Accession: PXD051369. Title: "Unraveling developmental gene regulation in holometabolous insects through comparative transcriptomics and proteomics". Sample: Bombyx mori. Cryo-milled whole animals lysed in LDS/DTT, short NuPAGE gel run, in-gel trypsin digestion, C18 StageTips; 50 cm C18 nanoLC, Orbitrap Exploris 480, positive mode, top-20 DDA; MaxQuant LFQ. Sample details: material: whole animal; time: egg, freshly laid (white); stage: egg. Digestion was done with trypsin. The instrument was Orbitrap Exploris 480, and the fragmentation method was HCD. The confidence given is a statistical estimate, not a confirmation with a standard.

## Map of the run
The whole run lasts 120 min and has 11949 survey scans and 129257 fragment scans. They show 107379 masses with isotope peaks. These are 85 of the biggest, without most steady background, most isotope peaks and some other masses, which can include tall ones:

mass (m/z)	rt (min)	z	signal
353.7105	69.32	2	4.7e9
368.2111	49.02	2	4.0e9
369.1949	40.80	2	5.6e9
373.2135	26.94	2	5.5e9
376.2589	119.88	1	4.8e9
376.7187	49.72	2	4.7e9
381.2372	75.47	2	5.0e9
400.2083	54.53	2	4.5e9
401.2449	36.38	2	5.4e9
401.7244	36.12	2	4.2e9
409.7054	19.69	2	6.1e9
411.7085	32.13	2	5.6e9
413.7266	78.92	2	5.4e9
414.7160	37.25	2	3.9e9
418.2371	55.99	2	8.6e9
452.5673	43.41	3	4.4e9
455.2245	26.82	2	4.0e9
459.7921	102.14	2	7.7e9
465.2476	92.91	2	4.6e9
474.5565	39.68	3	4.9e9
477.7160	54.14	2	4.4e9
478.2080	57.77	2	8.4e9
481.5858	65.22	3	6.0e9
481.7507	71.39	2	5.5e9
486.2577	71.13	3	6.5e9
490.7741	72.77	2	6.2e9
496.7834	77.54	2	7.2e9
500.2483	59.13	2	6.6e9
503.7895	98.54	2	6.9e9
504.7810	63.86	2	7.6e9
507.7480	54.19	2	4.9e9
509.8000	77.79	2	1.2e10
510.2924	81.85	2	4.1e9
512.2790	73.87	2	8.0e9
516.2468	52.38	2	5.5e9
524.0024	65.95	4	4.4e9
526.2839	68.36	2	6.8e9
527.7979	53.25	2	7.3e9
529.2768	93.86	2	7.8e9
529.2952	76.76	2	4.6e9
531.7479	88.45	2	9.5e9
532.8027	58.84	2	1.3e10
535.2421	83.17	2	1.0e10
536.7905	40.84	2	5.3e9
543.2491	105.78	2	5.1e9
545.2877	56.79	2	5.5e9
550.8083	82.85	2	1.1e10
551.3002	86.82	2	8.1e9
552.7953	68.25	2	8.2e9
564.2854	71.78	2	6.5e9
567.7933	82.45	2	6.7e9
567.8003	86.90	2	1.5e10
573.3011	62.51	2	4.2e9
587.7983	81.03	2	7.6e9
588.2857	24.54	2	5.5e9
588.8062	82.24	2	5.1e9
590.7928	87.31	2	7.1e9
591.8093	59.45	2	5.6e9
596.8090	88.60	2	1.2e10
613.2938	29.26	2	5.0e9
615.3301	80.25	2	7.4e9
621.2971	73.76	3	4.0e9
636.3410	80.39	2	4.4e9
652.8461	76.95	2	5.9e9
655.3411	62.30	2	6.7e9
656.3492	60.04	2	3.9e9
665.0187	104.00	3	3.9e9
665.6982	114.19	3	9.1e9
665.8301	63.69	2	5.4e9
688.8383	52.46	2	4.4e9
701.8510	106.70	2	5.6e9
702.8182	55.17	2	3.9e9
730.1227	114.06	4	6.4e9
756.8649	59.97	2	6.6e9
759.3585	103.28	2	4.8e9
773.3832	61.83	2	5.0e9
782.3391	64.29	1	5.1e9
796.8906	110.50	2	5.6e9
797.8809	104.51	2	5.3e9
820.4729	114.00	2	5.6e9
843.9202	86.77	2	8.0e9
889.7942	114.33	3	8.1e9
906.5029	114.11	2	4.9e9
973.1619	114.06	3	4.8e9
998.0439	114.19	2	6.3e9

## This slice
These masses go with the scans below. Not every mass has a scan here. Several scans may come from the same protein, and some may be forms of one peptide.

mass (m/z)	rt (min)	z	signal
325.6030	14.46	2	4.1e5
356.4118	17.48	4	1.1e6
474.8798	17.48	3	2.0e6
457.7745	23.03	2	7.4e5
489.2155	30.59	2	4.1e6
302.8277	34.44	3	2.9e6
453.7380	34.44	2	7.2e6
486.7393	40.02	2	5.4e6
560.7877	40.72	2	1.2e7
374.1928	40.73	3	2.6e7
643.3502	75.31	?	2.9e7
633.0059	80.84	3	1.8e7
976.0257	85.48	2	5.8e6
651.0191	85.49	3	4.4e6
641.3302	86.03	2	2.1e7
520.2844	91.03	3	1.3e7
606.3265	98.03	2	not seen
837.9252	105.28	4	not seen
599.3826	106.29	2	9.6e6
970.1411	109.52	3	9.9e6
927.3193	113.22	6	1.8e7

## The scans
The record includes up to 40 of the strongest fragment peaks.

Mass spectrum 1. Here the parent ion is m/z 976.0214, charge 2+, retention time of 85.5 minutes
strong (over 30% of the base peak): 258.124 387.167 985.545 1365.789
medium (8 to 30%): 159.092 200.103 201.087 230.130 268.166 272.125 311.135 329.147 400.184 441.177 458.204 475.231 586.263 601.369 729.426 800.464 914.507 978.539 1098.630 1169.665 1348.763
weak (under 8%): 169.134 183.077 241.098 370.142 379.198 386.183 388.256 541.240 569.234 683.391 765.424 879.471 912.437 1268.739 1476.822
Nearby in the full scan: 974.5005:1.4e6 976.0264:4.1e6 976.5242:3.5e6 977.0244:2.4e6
What each peak is:
* 388.256 = y3
* 601.369 = y5
* 729.426 = y6
* 800.464 = y7
* 914.507 = y8
* 985.545 = y9
* 1098.630 = y10
* 1169.665 = y11
* 1268.739 = y12
* 1365.789 = y13
* 683.391 = y13^2
* 258.124 = b2
* 387.167 = b3
* 458.204 = b4
* 586.263 = b5
* 1348.763 = y13-NH3
* 1476.822 = y14-NH3
* 569.234 = b5-NH3
* 230.130 = a2
* 183.077 = AE-H2O internal
* 200.103 = AQ internal
* 201.087 = AE internal
* 268.166 = PVA internal
* 272.125 = AEA internal
* 311.135 = EAQ-H2O internal
* 329.147 = EAQ internal
* 400.184 = AEAQ internal
* 159.092 = immonium W
Sequences that fit:
1) WAEAQPVAIANAQNVQLK, 99%
From: HORMA domain-containing protein (A0A8R2AHF2)

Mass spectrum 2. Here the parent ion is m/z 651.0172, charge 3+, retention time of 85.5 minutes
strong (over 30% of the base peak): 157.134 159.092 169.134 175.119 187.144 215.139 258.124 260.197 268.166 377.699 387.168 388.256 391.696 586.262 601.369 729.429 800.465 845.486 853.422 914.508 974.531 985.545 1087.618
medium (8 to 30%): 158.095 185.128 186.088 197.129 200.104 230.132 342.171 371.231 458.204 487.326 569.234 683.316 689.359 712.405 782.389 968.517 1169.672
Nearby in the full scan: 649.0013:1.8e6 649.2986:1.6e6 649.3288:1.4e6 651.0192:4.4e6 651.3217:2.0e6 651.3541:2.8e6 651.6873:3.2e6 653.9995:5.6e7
The same neutral mass as scan 1, in a different charge state and at about the same time. The peaks in common include that scan's b5, y3, y5, y6, y7, y8, y9 and y11.
What each peak is:
* 260.197 = y2
* 388.256 = y3
* 487.326 = y4
* 601.369 = y5
* 729.429 = y6
* 800.465 = y7
* 914.508 = y8
* 985.545 = y9
* 1169.672 = y11
* 258.124 = b2
* 387.168 = b3
* 458.204 = b4
* 586.262 = b5
* 683.316 = b6
* 782.389 = b7
* 853.422 = b8
* 371.231 = y3-NH3
* 712.405 = y6-NH3
* 968.517 = y9-NH3
* 569.234 = b5-NH3
* 230.132 = a2
* 157.134 = AI-CO internal
* 158.095 = AN-CO internal
* 169.134 = PV-CO internal
* 185.128 = AI internal
* 186.088 = AN internal
* 197.129 = PV internal
* 200.104 = AQ internal
* 268.166 = PVA internal
* 159.092 = immonium W
Sequences that fit:
1) WAEAQPVAIANAQNVQLK, 99%
From: HORMA domain-containing protein (A0A8R2AHF2)

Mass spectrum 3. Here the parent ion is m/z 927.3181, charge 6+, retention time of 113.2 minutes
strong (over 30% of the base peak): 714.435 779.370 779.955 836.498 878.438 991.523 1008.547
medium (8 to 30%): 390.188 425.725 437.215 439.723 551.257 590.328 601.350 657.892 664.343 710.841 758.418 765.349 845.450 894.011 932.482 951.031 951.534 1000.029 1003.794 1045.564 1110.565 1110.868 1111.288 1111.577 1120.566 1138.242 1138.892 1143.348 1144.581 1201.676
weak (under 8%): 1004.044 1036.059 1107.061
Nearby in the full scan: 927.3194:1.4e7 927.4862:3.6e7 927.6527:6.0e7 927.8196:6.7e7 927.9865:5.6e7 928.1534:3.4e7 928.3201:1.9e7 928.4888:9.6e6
What each peak is: nothing assigned
Sequences that fit: unassigned

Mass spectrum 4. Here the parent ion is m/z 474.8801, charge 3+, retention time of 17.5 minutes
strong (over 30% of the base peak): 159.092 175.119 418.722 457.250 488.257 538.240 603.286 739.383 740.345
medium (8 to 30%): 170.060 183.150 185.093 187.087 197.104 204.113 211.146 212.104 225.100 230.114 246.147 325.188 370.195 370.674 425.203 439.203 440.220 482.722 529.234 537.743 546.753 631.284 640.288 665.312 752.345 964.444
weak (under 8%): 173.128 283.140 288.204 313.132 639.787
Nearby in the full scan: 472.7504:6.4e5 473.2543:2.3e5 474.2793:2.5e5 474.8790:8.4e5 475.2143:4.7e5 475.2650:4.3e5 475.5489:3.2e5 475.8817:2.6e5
What each peak is:
* 175.119 = y1
* 488.257 = y4
* 603.286 = y5
* 740.345 = y6
* 370.674 = y6^2
* 439.203 = y7^2
* 964.444 = y8
* 482.722 = y8^2
* 546.753 = y9^2
* 639.787 = y10^2
* 537.743 = y9-H2O^2
* 538.240 = y9-NH3^2
* 631.284 = y10-NH3^2
* 313.132 = b3-H2O
* 197.104 = SH-CO internal
* 225.100 = SH internal
* 159.092 = immonium W
* 640.288 = y10^2 iso1
Sequences that fit:
1) GSWQSHHDANQR, 99%
From: Deltamethrin resistance protein prag01 domain-containing protein (A0A8R1WI33)

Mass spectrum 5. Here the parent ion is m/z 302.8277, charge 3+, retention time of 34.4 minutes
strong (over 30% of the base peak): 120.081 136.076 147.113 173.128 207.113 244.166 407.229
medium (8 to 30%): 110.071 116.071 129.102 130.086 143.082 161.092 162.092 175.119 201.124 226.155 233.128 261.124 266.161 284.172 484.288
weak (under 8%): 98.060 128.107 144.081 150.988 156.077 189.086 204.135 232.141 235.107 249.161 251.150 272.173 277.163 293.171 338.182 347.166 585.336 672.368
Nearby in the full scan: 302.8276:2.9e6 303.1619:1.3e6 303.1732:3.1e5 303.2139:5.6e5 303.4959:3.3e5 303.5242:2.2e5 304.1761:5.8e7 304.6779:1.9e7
What each peak is:
* 147.113 = y1
* 284.172 = y2
* 484.288 = y4
* 585.336 = y5
* 293.171 = y5^2
* 672.368 = y6
* 235.107 = b2
* 129.102 = y1-H2O
* 130.086 = y1-NH3
* 266.161 = y2-H2O
* 207.113 = a2
* 338.182 = SLH internal
* 110.071 = immonium H
* 120.081 = immonium F
Sequences that fit:
1) SFSTSLHK, 99%
From: HORMA domain-containing protein (A0A8R2AHF2)

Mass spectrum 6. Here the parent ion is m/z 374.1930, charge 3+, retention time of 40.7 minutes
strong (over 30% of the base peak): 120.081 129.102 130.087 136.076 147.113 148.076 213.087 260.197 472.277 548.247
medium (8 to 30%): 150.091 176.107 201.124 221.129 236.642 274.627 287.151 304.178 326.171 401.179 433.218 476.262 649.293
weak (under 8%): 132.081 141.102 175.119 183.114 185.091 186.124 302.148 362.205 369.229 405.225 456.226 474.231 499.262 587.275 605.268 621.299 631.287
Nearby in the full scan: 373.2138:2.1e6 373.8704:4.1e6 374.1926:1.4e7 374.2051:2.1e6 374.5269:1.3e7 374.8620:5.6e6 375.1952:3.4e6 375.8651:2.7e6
What each peak is:
* 147.113 = y1
* 260.197 = y2
* 472.277 = y4
* 236.642 = y4^2
* 304.178 = b2
* 433.218 = b3
* 548.247 = b4
* 274.627 = b4^2
* 649.293 = b5
* 129.102 = y1-H2O
* 130.087 = y1-NH3
* 287.151 = b2-NH3
* 631.287 = b5-H2O
* 405.225 = a3
* 621.299 = a5
* 185.091 = PD-CO internal
* 213.087 = PD internal
* 326.171 = PDI internal
* 401.179 = RED internal
* 120.081 = immonium F
Sequences that fit:
1) FREDTPDIK, 99%
From: Cytochrome c oxidase subunit 4 (780848, Q1HQ98)

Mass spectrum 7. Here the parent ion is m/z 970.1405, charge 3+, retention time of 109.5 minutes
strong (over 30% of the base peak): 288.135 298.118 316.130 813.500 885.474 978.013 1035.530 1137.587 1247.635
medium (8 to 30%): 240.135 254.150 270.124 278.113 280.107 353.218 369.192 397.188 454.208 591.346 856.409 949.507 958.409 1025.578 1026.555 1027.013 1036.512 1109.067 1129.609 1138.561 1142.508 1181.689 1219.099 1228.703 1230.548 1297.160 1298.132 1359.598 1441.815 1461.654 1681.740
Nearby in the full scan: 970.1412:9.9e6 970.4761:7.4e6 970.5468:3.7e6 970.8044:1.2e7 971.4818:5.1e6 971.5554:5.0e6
What each peak is:
* 813.500 = y7
* 1025.578 = y9
* 1181.689 = y10
* 591.346 = y10^2
* 885.474 = y15^2
* 949.507 = y16^2
* 978.013 = y17^2
* 1035.530 = y18^2
* 1109.067 = y19^2
* 1137.587 = y20^2
* 1219.099 = y21^2
* 1247.635 = y22^2
* 1297.160 = y23^2
* 316.130 = b2
* 1027.013 = y18-NH3^2
* 298.118 = b2-H2O
* 397.188 = b3-H2O
* 454.208 = b4-H2O
* 288.135 = a2
* 278.113 = NY internal
* 369.192 = DRP internal
Sequences that fit:
1) EWVGYGFN[+0.9840]GQPNYVDRPDFPLPAIR, 99%
From: Cytochrome c oxidase subunit 4 (780848, Q1HQ98)

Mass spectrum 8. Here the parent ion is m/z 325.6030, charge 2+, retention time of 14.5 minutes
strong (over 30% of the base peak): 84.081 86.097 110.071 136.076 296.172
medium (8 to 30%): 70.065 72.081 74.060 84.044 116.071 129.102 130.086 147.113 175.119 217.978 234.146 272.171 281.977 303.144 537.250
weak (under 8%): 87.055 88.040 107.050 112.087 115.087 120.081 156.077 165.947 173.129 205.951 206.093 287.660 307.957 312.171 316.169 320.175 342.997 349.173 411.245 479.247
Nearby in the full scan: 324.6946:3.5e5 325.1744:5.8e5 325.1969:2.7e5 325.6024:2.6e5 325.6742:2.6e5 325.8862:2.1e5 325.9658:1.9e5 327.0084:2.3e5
What each peak is: nothing assigned
Sequences that fit: unassigned

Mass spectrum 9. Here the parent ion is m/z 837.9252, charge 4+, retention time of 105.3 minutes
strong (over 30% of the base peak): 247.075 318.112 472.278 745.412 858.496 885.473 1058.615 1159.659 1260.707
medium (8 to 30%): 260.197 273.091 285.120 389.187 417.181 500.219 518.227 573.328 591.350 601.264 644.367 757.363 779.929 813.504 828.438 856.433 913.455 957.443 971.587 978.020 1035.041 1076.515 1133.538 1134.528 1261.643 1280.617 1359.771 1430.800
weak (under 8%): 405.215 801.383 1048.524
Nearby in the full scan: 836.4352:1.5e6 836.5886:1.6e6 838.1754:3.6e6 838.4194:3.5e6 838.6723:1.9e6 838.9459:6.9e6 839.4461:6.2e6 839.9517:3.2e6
Against scan 7, this peptide measures about 440.27 Da heavier. Recurring here: that scan's y7, y10^2, y15^2 and y17^2.
What each peak is:
* 813.504 = y7
* 591.350 = y10^2
* 779.929 = y13^2
* 885.473 = y15^2
* 978.020 = y17^2
* 1035.041 = y18^2
* 757.363 = b6
* 856.433 = b7
* 913.455 = b8
* 1076.515 = b9
* 1133.538 = b10
* 1280.617 = b11
* 828.438 = y14-NH3^2
* 1048.524 = a9
Sequences that fit:
1) IGDREWVGYGFNGQPNYVDRPDFPLPAIR, 90%
From: Cytochrome c oxidase subunit 4 (780848, Q1HQ98)

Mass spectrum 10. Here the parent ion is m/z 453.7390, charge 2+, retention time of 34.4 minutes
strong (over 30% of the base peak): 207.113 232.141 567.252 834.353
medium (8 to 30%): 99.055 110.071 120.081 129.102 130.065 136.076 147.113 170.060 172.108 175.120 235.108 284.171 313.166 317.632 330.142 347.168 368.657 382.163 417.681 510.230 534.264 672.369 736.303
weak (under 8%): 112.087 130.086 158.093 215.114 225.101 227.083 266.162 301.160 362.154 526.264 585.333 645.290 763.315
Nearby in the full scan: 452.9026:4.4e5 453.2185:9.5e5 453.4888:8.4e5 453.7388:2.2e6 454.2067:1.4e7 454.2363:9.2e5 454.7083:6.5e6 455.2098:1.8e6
Same neutral mass as scan 5, at another charge and at about the same time. The peaks in common include that scan's b2, y1, y2, y5 and y6.
What each peak is:
* 147.113 = y1
* 284.171 = y2
* 585.333 = y5
* 672.369 = y6
* 235.108 = b2
* 129.102 = y1-H2O
* 130.086 = y1-NH3
* 266.162 = y2-H2O
* 207.113 = a2
* 110.071 = immonium H
* 120.081 = immonium F
Sequences that fit:
1) SFSTSLHK, 98%
From: HORMA domain-containing protein (A0A8R2AHF2)

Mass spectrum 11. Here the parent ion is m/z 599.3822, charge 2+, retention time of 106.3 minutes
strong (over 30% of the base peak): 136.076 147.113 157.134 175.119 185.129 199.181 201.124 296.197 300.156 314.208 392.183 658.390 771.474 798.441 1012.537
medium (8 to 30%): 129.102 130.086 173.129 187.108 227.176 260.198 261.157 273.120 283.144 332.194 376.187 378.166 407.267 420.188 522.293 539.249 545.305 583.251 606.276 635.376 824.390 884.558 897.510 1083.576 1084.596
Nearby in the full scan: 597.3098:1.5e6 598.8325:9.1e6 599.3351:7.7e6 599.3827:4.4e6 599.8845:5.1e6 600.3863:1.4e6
What each peak is:
* 147.113 = y1
* 261.157 = y2
* 332.194 = y3
* 545.305 = y5
* 658.390 = y6
* 771.474 = y7
* 884.558 = y8
* 201.124 = b2
* 314.208 = b3
* 129.102 = y1-H2O
* 130.086 = y1-NH3
* 296.197 = b3-H2O
* 173.129 = a2
Sequences that fit:
1) LSLIILNVANK, 99%
From: HORMA domain-containing protein (A0A8R2AHF2)
Likely interfering peptide: LADVYLDFIK, 2+, precursor 598.83. Ions: b2 185.129, y2 260.198, b3 300.156, y3 407.267, y4 522.293, y5 635.376, y6 798.441, y7 897.510, y8 1012.537, y9 1083.576

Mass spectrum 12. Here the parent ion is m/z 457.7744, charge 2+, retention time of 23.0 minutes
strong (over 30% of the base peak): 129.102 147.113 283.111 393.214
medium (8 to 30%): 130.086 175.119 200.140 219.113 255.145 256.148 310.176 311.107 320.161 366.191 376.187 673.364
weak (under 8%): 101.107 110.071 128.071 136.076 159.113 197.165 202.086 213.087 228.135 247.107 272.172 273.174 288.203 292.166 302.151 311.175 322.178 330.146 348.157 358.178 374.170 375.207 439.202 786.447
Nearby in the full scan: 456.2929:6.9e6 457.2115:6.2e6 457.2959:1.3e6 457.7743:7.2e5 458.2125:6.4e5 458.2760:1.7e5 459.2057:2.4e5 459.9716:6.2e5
What each peak is: nothing assigned
Sequences that fit: no confident match

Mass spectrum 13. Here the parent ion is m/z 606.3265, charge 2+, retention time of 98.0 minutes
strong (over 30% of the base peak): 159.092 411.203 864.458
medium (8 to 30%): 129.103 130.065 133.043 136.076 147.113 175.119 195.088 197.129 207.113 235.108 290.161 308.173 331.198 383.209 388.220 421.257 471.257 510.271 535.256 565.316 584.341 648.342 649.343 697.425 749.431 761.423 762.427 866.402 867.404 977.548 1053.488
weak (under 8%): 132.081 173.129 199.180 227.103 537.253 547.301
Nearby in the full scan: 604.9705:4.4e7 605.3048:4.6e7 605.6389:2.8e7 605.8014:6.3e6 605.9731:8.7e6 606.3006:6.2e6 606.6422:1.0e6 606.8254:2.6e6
What each peak is:
* 175.119 = y1
* 749.431 = y6
* 864.458 = y7
* 977.548 = y8
* 235.108 = b2
* 207.113 = a2
Sequences that fit:
1) FSIN[+0.9840]SVLFQR, 75%
2) anything else, 25%
From: HORMA domain-containing protein (A0A8R2AHF2), if the peptide is right

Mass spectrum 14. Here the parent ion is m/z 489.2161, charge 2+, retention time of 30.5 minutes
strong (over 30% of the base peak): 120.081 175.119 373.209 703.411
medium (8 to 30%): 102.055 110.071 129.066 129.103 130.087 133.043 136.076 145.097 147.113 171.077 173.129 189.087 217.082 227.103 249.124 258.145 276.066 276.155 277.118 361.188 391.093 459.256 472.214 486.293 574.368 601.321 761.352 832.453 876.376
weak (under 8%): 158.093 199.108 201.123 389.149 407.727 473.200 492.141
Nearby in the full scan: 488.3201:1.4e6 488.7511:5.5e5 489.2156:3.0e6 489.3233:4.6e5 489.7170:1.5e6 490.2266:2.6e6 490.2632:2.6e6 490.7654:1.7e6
What each peak is:
* 147.113 = y1
* 276.155 = y2
* 373.209 = y3
* 486.293 = y4
* 601.321 = y5
* 761.352 = y6
* 876.376 = y7
* 217.082 = b2
* 492.141 = b4
* 129.103 = y1-H2O
* 130.087 = y1-NH3
* 258.145 = y2-H2O
* 189.087 = a2
* 389.149 = C[+57.0215]DI internal
* 391.093 = DC[+57.0215]D internal
* 102.055 = immonium E
* 133.043 = immonium C(cam)
Sequences that fit:
1) TDC[+57.0215]DIPEK, 99%
From: HORMA domain-containing protein (A0A8R2AHF2)

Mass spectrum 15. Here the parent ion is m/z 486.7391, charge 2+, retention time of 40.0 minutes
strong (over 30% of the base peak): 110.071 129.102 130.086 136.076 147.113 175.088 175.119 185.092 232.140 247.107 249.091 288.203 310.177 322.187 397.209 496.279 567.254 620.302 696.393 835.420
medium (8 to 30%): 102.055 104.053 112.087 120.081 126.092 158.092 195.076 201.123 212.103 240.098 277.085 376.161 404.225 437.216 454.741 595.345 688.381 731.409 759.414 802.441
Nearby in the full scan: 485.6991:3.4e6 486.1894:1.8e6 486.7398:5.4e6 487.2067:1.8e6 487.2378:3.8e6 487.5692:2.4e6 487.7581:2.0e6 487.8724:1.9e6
What each peak is:
* 147.113 = y1
* 310.177 = y2
* 397.209 = y3
* 496.279 = y4
* 595.345 = y5
* 696.393 = y6
* 277.085 = b2
* 129.102 = y1-H2O
* 130.086 = y1-NH3
* 249.091 = a2
* 454.741 = prec-CH4SO^2
* 102.055 = immonium E
* 104.053 = immonium M
* 136.076 = immonium Y
Sequences that fit:
1) M[+15.9949]ETVVSYK, 99%
From: HORMA domain-containing protein (A0A8R2AHF2)

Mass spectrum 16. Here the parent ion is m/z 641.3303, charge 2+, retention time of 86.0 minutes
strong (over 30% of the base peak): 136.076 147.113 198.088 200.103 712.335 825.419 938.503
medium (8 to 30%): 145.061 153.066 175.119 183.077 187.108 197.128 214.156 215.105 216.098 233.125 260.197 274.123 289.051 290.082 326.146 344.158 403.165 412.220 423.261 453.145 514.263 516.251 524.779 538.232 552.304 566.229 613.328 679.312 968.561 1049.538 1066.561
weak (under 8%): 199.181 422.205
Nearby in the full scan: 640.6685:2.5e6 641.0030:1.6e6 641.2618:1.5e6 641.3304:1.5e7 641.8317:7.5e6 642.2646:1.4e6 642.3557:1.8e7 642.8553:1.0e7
What each peak is:
* 147.113 = y1
* 260.197 = y2
* 423.261 = y3
* 552.304 = y4
* 712.335 = y5
* 825.419 = y6
* 938.503 = y7
* 1066.561 = y8
* 145.061 = b2
* 216.098 = b3
* 344.158 = b4
* 1049.538 = y8-NH3
* 524.779 = y8-H2O^2
* 198.088 = b3-H2O
* 326.146 = b4-H2O
* 200.103 = AQ internal
* 274.123 = IC[+57.0215] internal
* 290.082 = C[+57.0215]E internal
* 403.165 = IC[+57.0215]E internal
* 453.145 = C[+57.0215]EY internal
* 516.251 = IIC[+57.0215]E internal
* 566.229 = IC[+57.0215]EY internal
* 136.076 = immonium Y
Sequences that fit:
1) GSAQIIC[+57.0215]EYLK, 99%
From: HORMA domain-containing protein (A0A8R2AHF2)

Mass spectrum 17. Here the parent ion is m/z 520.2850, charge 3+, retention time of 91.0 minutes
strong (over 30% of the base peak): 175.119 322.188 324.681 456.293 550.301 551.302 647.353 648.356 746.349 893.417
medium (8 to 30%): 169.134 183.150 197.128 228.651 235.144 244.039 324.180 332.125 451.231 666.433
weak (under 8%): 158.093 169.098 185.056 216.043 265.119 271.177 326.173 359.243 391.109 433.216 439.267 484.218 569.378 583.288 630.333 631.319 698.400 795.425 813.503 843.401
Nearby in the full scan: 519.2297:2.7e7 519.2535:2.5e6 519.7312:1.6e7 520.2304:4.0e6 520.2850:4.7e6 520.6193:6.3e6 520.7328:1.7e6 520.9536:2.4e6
What each peak is:
* 175.119 = y1
* 359.243 = y3
* 456.293 = y4
* 228.651 = y4^2
* 569.378 = y5
* 666.433 = y6
* 813.503 = y7
* 631.319 = b5
* 746.349 = b6
* 893.417 = b7
* 158.093 = y1-NH3
* 271.177 = y2-NH3
* 439.267 = y4-NH3
* 235.144 = a2
* 484.218 = DRPD internal
Sequences that fit:
1) YVDRPDFPLPAIR, 99%
From: Cytochrome c oxidase subunit 4 (780848, Q1HQ98)

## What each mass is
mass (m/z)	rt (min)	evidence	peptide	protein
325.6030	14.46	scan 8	no label	-
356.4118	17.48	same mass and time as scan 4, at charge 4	GSWQSHHDANQR	Deltamethrin resistance protein prag01 domain-containing protein (A0A8R1WI33)
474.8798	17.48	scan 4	GSWQSHHDANQR	Deltamethrin resistance protein prag01 domain-containing protein (A0A8R1WI33)
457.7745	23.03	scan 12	no label	-
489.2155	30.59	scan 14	TDC[+57.0215]DIPEK	HORMA domain-containing protein (A0A8R2AHF2)
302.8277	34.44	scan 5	SFSTSLHK	HORMA domain-containing protein (A0A8R2AHF2)
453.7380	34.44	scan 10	SFSTSLHK	HORMA domain-containing protein (A0A8R2AHF2)
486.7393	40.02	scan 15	M[+15.9949]ETVVSYK	HORMA domain-containing protein (A0A8R2AHF2)
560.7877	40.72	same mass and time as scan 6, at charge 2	FREDTPDIK	Cytochrome c oxidase subunit 4 (Q1HQ98)
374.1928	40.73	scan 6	FREDTPDIK	Cytochrome c oxidase subunit 4 (Q1HQ98)
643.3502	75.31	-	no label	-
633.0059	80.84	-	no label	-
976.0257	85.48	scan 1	WAEAQPVAIANAQNVQLK	HORMA domain-containing protein (A0A8R2AHF2)
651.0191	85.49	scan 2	WAEAQPVAIANAQNVQLK	HORMA domain-containing protein (A0A8R2AHF2)
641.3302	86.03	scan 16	GSAQIIC[+57.0215]EYLK	HORMA domain-containing protein (A0A8R2AHF2)
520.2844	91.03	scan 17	YVDRPDFPLPAIR	Cytochrome c oxidase subunit 4 (Q1HQ98)
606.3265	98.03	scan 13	FSIN[+0.9840]SVLFQR (uncertain)	HORMA domain-containing protein (A0A8R2AHF2), if the peptide is right
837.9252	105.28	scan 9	IGDREWVGYGFNGQPNYVDRPDFPLPAIR	Cytochrome c oxidase subunit 4 (Q1HQ98)
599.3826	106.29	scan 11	LSLIILNVANK	HORMA domain-containing protein (A0A8R2AHF2)
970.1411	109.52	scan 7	EWVGYGFN[+0.9840]GQPNYVDRPDFPLPAIR	Cytochrome c oxidase subunit 4 (Q1HQ98)
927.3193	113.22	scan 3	no label	-

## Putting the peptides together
- Scans 1, 2, 5, 10, 11, 14, 15 and 16: 6 peptides of HORMA domain-containing protein (A0A8R2AHF2). These scans cover residues 14-24, 83-93 and 163-204 of its 207 residues. Scan 13 may belong here too.
- Scans 6, 7, 9 and 17: 4 peptides of Cytochrome c oxidase subunit 4 (780848, Q1HQ98). These scans cover residues 33-70 of its 178 residues.